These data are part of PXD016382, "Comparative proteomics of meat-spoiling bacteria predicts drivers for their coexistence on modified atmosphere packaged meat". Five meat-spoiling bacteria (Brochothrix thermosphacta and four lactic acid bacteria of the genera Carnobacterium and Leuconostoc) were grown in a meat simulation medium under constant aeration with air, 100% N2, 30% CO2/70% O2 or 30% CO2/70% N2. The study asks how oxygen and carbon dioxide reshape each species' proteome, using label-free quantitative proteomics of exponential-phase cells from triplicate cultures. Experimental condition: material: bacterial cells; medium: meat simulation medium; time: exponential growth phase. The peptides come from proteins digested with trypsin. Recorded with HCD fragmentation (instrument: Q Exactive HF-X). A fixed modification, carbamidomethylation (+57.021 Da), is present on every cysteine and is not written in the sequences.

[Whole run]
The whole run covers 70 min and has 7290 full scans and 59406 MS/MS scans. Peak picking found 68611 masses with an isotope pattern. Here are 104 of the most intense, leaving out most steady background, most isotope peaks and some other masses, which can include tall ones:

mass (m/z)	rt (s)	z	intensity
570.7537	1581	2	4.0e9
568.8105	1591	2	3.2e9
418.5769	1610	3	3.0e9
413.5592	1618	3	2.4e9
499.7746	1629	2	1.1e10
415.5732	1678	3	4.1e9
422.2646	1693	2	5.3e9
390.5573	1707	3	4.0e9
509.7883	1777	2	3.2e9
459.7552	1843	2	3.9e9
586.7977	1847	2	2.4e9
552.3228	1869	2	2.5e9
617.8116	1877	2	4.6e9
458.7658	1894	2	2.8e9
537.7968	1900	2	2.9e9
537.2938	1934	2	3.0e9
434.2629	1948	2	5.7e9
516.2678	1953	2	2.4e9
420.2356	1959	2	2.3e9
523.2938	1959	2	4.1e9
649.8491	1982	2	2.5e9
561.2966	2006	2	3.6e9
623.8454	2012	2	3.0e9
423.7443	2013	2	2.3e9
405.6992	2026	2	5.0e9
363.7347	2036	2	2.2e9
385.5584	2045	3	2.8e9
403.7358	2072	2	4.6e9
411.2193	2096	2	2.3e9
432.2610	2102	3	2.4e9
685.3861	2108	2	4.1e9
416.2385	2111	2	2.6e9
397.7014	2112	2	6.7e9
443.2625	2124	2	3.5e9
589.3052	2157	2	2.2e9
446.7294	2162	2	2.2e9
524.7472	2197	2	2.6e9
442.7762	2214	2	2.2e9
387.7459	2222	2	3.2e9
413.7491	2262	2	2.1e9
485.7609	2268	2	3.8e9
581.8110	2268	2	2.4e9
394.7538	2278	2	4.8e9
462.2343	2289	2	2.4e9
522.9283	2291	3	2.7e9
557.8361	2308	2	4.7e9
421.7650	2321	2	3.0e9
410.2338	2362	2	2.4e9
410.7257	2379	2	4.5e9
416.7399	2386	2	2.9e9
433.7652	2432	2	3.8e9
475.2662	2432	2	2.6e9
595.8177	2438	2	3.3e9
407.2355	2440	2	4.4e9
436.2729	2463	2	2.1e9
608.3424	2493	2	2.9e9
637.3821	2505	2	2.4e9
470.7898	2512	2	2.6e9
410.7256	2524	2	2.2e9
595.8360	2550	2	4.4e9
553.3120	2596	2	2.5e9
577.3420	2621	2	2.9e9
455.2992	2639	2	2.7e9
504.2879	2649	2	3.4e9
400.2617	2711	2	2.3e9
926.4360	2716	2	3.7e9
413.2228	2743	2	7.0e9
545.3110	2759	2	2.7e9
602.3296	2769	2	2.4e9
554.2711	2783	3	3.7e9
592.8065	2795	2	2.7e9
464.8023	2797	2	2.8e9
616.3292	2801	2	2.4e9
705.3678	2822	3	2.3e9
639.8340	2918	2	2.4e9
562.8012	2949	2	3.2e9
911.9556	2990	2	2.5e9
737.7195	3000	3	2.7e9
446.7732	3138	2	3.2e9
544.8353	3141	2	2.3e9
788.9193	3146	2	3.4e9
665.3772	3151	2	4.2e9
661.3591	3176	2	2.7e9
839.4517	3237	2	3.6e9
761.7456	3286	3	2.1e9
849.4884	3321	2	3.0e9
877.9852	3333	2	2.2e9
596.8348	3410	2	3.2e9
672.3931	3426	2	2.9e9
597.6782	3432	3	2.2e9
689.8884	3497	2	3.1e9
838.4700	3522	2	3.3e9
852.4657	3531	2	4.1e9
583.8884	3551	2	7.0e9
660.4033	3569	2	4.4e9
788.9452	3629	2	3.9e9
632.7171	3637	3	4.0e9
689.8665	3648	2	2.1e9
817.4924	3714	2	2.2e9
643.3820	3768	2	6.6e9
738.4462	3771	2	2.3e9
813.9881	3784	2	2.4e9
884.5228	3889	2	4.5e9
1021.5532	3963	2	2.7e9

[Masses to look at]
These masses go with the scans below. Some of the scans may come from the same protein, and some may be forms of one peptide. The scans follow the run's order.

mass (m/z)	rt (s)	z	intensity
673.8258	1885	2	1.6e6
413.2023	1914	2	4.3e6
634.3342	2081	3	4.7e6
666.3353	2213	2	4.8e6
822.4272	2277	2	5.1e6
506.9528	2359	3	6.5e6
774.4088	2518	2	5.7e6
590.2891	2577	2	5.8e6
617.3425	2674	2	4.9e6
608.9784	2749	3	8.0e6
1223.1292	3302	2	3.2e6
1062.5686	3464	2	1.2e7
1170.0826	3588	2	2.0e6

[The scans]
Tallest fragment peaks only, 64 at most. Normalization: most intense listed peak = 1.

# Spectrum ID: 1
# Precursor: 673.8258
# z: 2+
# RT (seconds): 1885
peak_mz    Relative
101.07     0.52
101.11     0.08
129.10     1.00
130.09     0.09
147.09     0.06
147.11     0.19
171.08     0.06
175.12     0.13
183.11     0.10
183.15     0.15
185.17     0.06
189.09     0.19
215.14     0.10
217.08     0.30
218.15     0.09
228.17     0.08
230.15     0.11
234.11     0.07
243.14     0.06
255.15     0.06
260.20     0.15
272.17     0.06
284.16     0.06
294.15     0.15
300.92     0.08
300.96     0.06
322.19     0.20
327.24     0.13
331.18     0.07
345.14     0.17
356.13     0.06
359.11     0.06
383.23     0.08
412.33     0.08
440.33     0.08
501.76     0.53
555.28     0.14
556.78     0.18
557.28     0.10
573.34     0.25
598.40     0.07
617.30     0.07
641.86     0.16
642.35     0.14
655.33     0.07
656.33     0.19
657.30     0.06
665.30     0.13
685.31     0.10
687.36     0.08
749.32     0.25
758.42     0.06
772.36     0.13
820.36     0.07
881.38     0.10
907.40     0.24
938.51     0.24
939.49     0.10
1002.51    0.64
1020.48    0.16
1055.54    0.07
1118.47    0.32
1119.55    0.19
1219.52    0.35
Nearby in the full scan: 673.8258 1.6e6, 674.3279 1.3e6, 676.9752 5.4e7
Peptide call: SEQPM[Oxidation]ANPTDLK
Conf.: strong, 95%
Next best: none in contention
Ions assigned: 129.10 (y(1)-H2O), 1002.51 (y(9)), 501.76 (y(9)²⁺), 101.07 (imm Q), 217.08 (b(2)), 573.34 (y(5)), 938.51 (y(9)-CH4SO), 189.09 (a(2)), 147.11 (y(1)), 556.78 (y(10)-H2O²⁺), 345.14 (b(3)), 260.20 (y(2)), 557.28 (y(10)-NH3²⁺), 130.09 (y(1)-NH3), 101.11 (imm K), 758.42 (y(7))

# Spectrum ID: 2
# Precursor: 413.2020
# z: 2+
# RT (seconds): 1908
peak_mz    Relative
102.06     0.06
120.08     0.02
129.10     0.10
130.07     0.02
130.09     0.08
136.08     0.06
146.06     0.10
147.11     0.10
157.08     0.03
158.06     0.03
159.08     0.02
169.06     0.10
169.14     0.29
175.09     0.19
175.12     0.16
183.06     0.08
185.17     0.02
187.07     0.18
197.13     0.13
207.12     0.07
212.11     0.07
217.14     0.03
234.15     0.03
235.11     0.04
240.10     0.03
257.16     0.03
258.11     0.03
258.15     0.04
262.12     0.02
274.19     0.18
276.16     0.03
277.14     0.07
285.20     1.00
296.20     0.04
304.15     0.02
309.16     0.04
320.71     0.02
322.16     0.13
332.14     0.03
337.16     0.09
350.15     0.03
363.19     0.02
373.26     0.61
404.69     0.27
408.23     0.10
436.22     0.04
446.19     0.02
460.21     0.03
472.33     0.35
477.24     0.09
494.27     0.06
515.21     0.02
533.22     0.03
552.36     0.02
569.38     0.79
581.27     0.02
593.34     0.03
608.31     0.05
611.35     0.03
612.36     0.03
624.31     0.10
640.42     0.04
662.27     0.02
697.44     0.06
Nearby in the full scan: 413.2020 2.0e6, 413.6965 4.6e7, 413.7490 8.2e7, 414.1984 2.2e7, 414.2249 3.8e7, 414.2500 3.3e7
Peptide call: MLMDTSK
Conf.: strong, 90%
Next best: none in contention
Ions assigned: 147.11 (y(1)), 130.09 (y(1)-NH3), 217.14 (a(2)), 234.15 (y(2)), 581.27 (y(5))

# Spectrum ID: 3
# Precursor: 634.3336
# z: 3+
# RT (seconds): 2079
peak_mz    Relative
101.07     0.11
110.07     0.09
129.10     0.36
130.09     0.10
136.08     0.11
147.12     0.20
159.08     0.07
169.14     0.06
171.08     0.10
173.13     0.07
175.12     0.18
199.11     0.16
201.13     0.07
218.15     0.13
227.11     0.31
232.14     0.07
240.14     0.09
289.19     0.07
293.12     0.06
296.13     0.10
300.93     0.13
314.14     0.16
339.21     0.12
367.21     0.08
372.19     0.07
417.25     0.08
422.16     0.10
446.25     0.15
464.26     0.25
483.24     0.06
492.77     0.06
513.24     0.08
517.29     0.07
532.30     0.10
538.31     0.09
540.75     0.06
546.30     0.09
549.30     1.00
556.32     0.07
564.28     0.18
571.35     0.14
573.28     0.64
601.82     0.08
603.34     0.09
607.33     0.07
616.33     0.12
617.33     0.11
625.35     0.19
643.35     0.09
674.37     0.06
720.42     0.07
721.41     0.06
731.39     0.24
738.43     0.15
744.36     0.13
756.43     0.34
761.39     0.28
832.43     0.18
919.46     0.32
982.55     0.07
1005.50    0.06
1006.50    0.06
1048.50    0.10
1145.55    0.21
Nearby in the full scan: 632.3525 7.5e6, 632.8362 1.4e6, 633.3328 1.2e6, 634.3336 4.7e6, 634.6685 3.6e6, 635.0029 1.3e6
Peptide call: EKGQISLPESAQSEQAAK
Conf.: very strong, 99%
Next best: none in contention
Ions assigned: 573.28 (y(11)²⁺), 129.10 (y(1)-H2O), 756.43 (b(7)), 919.46 (y(9)), 761.39 (y(7)), 1145.55 (y(11)), 147.12 (y(1)), 625.35 (b(6)-H2O), 832.43 (y(8)), 564.28 (y(11)-H2O²⁺), 314.14 (internal PES), 738.43 (b(7)-H2O), 218.15 (y(2)), 744.36 (y(7)-NH3), 101.07 (imm Q), 1048.50 (y(10)), 296.13 (internal PES-H2O), 130.09 (y(1)-NH3), 643.35 (b(6)), 240.14 (b(2)-H2O), 546.30 (y(5)), 538.31 (b(5)-H2O), 417.25 (y(4)), 513.24 (internal PESAQ), 372.19 (y(7)-H2O²⁺), 556.32 (b(5)), 982.55 (b(9)), 289.19 (y(3)), 201.13 (y(2)-NH3)

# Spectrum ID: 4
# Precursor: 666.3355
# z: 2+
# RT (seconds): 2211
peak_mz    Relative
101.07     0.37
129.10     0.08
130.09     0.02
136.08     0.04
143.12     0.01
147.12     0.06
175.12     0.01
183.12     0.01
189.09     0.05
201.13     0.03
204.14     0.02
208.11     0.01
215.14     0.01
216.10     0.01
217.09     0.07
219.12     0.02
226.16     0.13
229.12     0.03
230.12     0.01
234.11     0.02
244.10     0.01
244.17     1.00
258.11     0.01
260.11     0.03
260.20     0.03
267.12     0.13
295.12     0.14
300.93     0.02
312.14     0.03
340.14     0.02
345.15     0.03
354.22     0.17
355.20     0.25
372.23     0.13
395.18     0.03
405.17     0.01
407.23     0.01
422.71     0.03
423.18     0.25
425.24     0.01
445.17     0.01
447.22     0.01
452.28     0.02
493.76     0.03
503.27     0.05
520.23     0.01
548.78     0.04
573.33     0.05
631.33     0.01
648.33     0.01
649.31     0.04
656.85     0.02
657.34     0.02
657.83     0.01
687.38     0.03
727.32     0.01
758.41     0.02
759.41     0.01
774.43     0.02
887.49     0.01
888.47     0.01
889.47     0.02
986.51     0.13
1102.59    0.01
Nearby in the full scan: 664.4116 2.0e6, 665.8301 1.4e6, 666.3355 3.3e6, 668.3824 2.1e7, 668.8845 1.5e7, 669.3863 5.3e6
Peptide call: SEQPMANPTDLK with an M+1 precursor
Conf.: strong, 90%
Next best: none in contention
Ions assigned: 101.07 (imm Q), 986.51 (y(9)), 129.10 (y(1)-H2O), 217.09 (b(2)), 147.12 (y(1)), 189.09 (a(2)), 573.33 (y(5)), 548.78 (y(10)-H2O²⁺), 345.15 (b(3)), 493.76 (y(9)²⁺), 260.20 (y(2)), 687.38 (y(6)), 758.41 (y(7)), 889.47 (y(8)), 130.09 (y(1)-NH3)

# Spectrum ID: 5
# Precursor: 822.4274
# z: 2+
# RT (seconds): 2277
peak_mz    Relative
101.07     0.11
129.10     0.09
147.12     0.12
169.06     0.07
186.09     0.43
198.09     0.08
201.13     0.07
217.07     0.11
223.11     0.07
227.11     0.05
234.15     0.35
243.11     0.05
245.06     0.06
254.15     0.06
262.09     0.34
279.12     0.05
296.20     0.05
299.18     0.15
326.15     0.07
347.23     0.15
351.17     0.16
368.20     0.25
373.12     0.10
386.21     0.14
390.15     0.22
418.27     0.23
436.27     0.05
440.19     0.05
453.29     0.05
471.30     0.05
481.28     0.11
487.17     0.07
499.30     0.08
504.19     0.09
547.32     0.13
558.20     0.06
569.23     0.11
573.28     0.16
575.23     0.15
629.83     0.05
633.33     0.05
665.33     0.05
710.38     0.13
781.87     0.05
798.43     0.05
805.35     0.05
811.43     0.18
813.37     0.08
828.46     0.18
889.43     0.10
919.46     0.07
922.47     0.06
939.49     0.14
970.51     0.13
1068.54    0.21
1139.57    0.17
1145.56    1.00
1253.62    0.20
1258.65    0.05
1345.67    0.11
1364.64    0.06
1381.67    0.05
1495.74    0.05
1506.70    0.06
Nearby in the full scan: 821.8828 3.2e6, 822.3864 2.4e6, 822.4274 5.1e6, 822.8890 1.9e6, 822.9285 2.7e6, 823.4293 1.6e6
Relative to scan 3, this peptide measures about 257.14 Da lighter. The peaks in common include that scan's y(1), y(9), y(11) and y(11)²⁺. Shifted by that mass: that scan's b(6) to 386.21 (b(4) here), b(7) to 499.30 (b(5) here).
Peptide call: GQISLPESAQSEQAAK
Conf.: strong, 90%
Next best: none in contention
Ions assigned: 1145.56 (y(11)), 186.09 (b(2)), 368.20 (b(4)-H2O), 573.28 (y(11)²⁺), 299.18 (b(3)), 386.21 (b(4)), 147.12 (y(1)), 1345.67 (y(13)), 481.28 (b(5)-H2O), 101.07 (imm Q), 129.10 (y(1)-H2O), 499.30 (b(5)), 919.46 (y(9)), 201.13 (y(2)-NH3), 169.06 (b(2)-NH3), 633.33 (y(6)), 1258.65 (y(12)), 629.83 (y(12)²⁺), 471.30 (a(5))

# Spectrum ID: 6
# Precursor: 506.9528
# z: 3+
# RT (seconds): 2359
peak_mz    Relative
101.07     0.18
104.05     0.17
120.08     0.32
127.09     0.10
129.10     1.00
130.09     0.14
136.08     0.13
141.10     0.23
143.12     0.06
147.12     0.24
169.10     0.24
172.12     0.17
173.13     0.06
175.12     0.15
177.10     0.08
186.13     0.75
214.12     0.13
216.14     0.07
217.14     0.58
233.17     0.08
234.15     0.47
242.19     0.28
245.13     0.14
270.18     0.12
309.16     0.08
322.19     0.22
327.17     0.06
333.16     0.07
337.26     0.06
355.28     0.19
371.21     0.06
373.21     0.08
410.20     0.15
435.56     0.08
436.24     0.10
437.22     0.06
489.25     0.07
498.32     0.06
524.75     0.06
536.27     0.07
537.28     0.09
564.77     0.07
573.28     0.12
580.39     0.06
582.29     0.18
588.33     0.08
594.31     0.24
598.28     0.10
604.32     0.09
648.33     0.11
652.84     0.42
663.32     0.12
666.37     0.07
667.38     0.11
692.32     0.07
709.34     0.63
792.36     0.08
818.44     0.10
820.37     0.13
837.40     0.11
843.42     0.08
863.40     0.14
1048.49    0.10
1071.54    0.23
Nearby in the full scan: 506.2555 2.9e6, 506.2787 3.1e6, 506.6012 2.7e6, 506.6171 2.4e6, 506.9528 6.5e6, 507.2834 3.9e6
Peptide call: MKGATVIGLTSSPEK
Conf.: strong, 90%
Next best: none in contention
Ions assigned: 129.10 (y(1)-H2O), 147.12 (y(1)), 104.05 (imm M), 130.09 (y(1)-NH3), 245.13 (b(5)²⁺), 648.33 (y(6)), 818.44 (y(8)), 588.33 (b(6)), 373.21 (y(3)), 371.21 (b(8)-NH3²⁺)

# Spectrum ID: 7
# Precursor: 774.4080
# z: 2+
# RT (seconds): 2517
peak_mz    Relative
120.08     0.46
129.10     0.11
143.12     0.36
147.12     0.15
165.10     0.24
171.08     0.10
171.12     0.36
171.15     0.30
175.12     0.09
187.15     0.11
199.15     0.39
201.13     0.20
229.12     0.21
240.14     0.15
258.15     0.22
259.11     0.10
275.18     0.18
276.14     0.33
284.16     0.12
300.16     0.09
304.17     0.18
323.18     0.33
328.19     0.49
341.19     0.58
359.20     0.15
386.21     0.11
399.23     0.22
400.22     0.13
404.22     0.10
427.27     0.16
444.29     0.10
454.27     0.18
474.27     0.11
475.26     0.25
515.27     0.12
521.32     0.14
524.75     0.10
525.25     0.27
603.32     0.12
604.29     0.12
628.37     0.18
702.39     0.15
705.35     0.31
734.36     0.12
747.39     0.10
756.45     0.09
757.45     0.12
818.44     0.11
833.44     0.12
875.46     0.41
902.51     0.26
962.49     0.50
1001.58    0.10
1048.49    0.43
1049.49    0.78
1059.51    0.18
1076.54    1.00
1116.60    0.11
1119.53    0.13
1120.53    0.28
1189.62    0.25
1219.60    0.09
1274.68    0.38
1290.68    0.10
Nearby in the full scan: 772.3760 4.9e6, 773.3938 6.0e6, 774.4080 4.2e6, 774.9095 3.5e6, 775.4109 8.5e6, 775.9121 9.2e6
Peptide call: GLSTINSGLTEAEQK
Conf.: very strong, 99%
Next best: none in contention
Ions assigned: 1076.54 (y(10)), 341.19 (b(4)-H2O), 962.49 (y(9)), 875.46 (y(8)), 171.12 (b(2)), 143.12 (a(2)), 705.35 (y(6)), 475.26 (y(4)), 1189.62 (y(11)), 258.15 (b(3)), 454.27 (b(5)-H2O), 275.18 (y(2)), 1059.51 (y(10)-NH3), 359.20 (b(4)), 147.12 (y(1)), 240.14 (b(3)-H2O), 386.21 (y(3)-H2O), 818.44 (y(7)), 129.10 (y(1)-H2O), 404.22 (y(3)), 1290.68 (y(12)), 259.11 (internal NSG)

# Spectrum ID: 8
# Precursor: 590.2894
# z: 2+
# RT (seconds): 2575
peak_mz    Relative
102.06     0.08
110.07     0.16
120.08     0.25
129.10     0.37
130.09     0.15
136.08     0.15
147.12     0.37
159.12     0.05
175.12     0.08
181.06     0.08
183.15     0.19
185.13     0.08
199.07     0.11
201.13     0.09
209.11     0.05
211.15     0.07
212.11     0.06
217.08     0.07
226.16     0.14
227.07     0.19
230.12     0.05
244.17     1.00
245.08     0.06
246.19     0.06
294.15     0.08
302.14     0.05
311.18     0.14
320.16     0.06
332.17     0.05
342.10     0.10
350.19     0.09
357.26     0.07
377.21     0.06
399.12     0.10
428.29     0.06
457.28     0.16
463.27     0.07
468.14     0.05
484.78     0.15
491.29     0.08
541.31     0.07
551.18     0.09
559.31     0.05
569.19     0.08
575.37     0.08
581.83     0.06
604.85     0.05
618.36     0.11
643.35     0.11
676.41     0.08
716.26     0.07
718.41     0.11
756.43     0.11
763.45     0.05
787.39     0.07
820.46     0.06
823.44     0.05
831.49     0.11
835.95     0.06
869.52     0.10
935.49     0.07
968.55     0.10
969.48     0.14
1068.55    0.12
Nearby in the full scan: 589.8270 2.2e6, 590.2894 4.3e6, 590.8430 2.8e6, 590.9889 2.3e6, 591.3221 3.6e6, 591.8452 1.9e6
Peptide call: EDDGSTFAIPK
Conf.: very strong, 99%
Next best: none in contention
Ions assigned: 244.17 (y(2)), 129.10 (y(1)-H2O), 147.12 (y(1)), 120.08 (imm F), 227.07 (b(2)-H2O), 130.09 (y(1)-NH3), 226.16 (y(2)-H2O), 342.10 (b(3)-H2O), 399.12 (b(4)-H2O), 102.06 (a(1)), 676.41 (y(6)), 575.37 (y(5)), 935.49 (y(9)), 217.08 (a(2)), 357.26 (y(3)), 428.29 (y(4)), 320.16 (internal TFA), 820.46 (y(8)), 245.08 (b(2)), 763.45 (y(7))

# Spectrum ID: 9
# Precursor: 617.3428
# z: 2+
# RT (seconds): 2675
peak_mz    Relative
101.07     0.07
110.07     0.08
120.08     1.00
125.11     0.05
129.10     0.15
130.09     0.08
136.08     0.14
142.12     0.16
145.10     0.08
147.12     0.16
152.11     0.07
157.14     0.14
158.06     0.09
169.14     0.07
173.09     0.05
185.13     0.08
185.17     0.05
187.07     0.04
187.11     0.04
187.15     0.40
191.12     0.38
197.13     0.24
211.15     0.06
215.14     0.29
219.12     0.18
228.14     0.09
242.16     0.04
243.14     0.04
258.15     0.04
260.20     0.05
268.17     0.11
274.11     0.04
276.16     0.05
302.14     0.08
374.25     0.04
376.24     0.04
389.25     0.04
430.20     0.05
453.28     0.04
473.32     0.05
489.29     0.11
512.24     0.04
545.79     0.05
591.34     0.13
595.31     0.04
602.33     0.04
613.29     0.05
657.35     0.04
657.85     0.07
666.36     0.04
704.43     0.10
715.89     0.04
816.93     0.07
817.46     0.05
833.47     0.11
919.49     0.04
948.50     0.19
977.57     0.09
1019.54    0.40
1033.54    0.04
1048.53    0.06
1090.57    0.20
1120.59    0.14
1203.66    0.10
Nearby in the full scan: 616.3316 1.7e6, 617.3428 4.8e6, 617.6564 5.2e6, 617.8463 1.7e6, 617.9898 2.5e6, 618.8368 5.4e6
Peptide call: LTADELTTIEK
Conf.: very strong, 99%
Next best: none in contention
Ions assigned: 187.15 (a(2)), 1019.54 (y(9)), 215.14 (b(2)), 197.13 (b(2)-H2O), 948.50 (y(8)), 147.12 (y(1)), 129.10 (y(1)-H2O), 1120.59 (y(10)), 591.34 (y(5)), 833.47 (y(7)), 268.17 (b(3)-H2O), 704.43 (y(6)), 130.09 (y(1)-NH3), 276.16 (y(2)), 258.15 (y(2)-H2O), 389.25 (y(3)), 512.24 (b(5)-H2O)

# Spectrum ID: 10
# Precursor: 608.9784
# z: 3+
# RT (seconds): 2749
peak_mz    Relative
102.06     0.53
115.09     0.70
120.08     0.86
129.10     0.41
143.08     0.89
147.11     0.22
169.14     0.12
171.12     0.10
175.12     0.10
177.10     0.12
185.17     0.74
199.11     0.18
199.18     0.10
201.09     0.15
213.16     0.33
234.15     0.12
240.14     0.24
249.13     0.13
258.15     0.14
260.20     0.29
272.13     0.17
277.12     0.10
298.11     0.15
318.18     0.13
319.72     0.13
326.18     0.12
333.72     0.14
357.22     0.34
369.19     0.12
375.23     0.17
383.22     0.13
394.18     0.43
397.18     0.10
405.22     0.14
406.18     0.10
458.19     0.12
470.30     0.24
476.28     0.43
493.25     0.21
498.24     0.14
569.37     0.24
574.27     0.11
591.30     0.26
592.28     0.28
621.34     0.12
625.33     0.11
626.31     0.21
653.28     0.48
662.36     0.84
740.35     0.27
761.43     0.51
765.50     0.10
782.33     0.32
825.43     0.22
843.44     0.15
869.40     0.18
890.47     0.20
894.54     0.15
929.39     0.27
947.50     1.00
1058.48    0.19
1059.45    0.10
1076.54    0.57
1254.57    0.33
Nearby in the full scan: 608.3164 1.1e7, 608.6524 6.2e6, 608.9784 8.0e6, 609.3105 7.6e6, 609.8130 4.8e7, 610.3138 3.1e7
Peptide call: TPEPTVFALENGADAHR
Conf.: very strong, 99%
Next best: none in contention
Ions assigned: 120.08 (imm F), 102.06 (imm E), 592.28 (y(11)-NH3²⁺), 740.35 (y(7)), 825.43 (b(8)-H2O), 626.31 (y(6)), 199.11 (b(2)), 869.40 (y(8)), 843.44 (b(8)), 498.24 (y(4)), 383.22 (y(3)), 625.33 (b(6)), 175.12 (y(1)), 171.12 (a(2))
Apparently also in the isolation window: VLEKVPVEFECVCSK, 3+, precursor 608.32. Ions: 147.11 (y(1)), 213.16 (b(2)), 234.15 (y(2)), 394.18 (y(3)), 470.30 (b(4)), 493.25 (y(4)), 569.37 (b(5)), 653.28 (y(5)), 765.50 (b(7)), 782.33 (y(6)), 894.54 (b(8)), 1254.57 (y(10))

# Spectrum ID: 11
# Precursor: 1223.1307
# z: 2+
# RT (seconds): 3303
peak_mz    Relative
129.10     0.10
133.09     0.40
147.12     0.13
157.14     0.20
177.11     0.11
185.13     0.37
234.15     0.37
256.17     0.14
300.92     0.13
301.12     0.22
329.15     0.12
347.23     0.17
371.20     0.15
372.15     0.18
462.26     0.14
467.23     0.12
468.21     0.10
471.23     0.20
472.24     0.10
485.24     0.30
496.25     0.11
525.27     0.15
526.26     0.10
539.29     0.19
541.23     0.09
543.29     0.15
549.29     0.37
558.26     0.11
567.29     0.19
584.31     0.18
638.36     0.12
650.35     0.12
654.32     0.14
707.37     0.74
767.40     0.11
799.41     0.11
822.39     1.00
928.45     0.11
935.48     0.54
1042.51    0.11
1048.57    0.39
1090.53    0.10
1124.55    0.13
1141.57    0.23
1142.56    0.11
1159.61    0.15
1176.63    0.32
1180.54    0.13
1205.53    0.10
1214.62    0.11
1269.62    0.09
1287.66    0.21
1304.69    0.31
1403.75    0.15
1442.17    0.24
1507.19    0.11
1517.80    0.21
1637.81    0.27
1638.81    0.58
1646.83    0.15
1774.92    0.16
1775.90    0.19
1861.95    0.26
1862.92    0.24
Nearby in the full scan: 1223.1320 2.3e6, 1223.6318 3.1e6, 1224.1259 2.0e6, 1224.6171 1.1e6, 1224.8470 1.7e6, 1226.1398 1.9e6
Peptide call: LAANDVSGAENVQQLIDGTSDISK
Conf.: very strong, 98%
Next best: none in contention
Ions assigned: 822.39 (y(8)), 707.37 (y(7)), 935.48 (y(9)), 1048.57 (y(10)), 549.29 (y(5)), 185.13 (b(2)), 234.15 (y(2)), 1176.63 (y(11)), 1304.69 (y(12)), 485.24 (b(5)), 1861.95 (y(18)), 1141.57 (b(12)), 301.12 (internal AND), 1517.80 (y(14)), 1287.66 (y(12)-NH3), 157.14 (a(2)), 471.23 (internal ENVQ), 567.29 (b(6)-NH3), 372.15 (internal AAND), 584.31 (b(6)), 347.23 (y(3)), 1774.92 (y(17)), 1159.61 (y(11)-NH3), 1646.83 (y(15)), 1403.75 (y(13)), 462.26 (y(4)), 654.32 (b(7)-NH3), 256.17 (b(3)), 1124.55 (b(12)-NH3), 147.12 (y(1)), 467.23 (b(5)-H2O), 329.15 (internal NDV), 650.35 (y(6)), 799.41 (b(9)), 928.45 (b(10)), 1214.62 (precursor-NH3²⁺), 468.21 (b(5)-NH3), 129.10 (y(1)-H2O), 1269.62 (b(13))

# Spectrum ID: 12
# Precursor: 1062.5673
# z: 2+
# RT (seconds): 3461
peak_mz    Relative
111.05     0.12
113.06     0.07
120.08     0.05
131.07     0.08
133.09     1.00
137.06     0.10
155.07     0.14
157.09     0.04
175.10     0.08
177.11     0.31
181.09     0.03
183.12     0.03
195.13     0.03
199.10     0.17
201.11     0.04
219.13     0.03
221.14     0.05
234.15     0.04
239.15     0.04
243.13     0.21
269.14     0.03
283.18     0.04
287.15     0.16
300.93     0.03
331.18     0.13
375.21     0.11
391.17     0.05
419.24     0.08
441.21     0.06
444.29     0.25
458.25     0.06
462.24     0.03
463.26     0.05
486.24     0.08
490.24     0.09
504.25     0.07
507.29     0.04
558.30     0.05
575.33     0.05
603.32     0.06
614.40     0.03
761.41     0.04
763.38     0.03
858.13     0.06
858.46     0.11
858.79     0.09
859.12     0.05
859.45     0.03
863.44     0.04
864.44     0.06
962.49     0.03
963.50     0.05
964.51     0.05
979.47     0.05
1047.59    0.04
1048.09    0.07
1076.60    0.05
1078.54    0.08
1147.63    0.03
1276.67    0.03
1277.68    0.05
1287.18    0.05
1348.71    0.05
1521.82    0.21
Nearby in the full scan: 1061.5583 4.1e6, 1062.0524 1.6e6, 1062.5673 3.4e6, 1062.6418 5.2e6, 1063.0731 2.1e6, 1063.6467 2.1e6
Peptide call: IGFADVPYANAEYVAVPISK
Conf.: strong, 90%
Next best: none in contention
Ions assigned: 444.29 (y(4)), 1521.82 (y(14)), 486.24 (b(5)-H2O), 504.25 (b(5)), 603.32 (b(6)), 575.33 (a(6)), 120.08 (imm F), 234.15 (y(2)), 863.44 (b(8)), 761.41 (y(14)²⁺), 614.40 (y(6)), 859.45 (y(16)-H2O²⁺)

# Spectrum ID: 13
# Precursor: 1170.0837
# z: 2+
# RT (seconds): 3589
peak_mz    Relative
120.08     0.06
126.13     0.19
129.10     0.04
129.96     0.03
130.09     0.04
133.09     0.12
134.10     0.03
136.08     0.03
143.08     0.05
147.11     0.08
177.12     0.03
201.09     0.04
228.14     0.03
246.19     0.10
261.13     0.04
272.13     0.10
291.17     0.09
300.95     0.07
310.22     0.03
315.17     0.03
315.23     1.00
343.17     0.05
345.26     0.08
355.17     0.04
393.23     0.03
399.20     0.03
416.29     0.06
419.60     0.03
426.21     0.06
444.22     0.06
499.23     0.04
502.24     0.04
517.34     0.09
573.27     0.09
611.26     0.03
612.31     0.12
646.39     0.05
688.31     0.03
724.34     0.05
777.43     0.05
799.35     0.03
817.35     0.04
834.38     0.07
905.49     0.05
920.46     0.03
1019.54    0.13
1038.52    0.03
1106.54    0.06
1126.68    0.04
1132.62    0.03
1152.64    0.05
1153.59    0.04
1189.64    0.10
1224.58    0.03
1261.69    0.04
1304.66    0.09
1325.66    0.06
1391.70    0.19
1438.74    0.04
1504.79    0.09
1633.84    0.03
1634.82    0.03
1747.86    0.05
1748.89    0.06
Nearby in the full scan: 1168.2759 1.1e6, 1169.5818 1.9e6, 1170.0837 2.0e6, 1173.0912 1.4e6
Peptide call: AAEATFNELSDGLNQMETAVVK with an M+1 precursor
Conf.: very strong, 99%
Next best: none in contention
Ions assigned: 1391.70 (y(13)), 1019.54 (y(9)), 1189.64 (y(11)), 272.13 (b(3)), 246.19 (y(2)), 1504.79 (y(14)), 1304.66 (y(12)), 573.27 (b(6)-H2O), 517.34 (y(5)), 147.11 (y(1)), 345.26 (y(3)), 834.38 (b(8)), 444.22 (b(5)), 416.29 (y(4)), 426.21 (b(5)-H2O), 120.08 (imm F), 343.17 (b(4)), 646.39 (y(6)), 905.49 (y(8)), 777.43 (y(7)), 143.08 (b(2)), 1747.86 (y(16)), 130.09 (y(1)-NH3), 817.35 (b(8)-NH3), 129.10 (y(1)-H2O), 1633.84 (y(15)), 315.17 (a(4)), 688.31 (b(7)-NH3), 1132.62 (y(10))

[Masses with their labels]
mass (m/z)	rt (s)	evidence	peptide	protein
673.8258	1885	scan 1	SEQPM[Oxidation]ANPTDLK	Membrane transport protein MMPL domain-containing protein (A0A291BX12)
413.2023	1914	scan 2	MLMDTSK	Quinone oxidoreductase (A0A1D2L2M9)
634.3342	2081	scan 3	EKGQISLPESAQSEQAAK	Membrane transport protein MMPL domain-containing protein (A0A291BX12)
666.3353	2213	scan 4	SEQPMANPTDLK with an M+1 precursor	Membrane transport protein MMPL domain-containing protein (A0A291BX12)
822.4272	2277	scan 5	GQISLPESAQSEQAAK	Membrane transport protein MMPL domain-containing protein (A0A291BX12)
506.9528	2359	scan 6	MKGATVIGLTSSPEK	Quinone oxidoreductase (A0A1D2L2M9)
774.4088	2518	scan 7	GLSTINSGLTEAEQK	Membrane transport protein MMPL domain-containing protein (A0A291BX12)
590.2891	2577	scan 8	EDDGSTFAIPK	Membrane transport protein MMPL domain-containing protein (A0A291BX12)
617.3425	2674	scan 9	LTADELTTIEK	Membrane transport protein MMPL domain-containing protein (A0A291BX12)
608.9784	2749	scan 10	TPEPTVFALENGADAHR	Quinone oxidoreductase (A0A1D2L2M9)
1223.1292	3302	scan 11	LAANDVSGAENVQQLIDGTSDISK	Membrane transport protein MMPL domain-containing protein (A0A291BX12)
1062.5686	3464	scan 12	IGFADVPYANAEYVAVPISK	Quinone oxidoreductase (A0A1D2L2M9)
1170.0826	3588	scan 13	AAEATFNELSDGLNQMETAVVK with an M+1 precursor	Membrane transport protein MMPL domain-containing protein (A0A291BX12)

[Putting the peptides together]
- Scans 1, 3, 4, 5, 7, 8, 9, 11 and 13: 8 peptides of Membrane transport protein MMPL domain-containing protein (CNY62_04670, A0A291BX12). These scans cover residues 38-55, 80-90, 426-437, 488-526, 665-686 and 774-784 of its 1037 residues.
- Scans 2, 6, 10 and 12: 4 peptides of Quinone oxidoreductase (BTBSAS_160049, A0A1D2L2M9). These scans cover residues 86-105, 163-177, 250-256 and 291-307 of its 322 residues.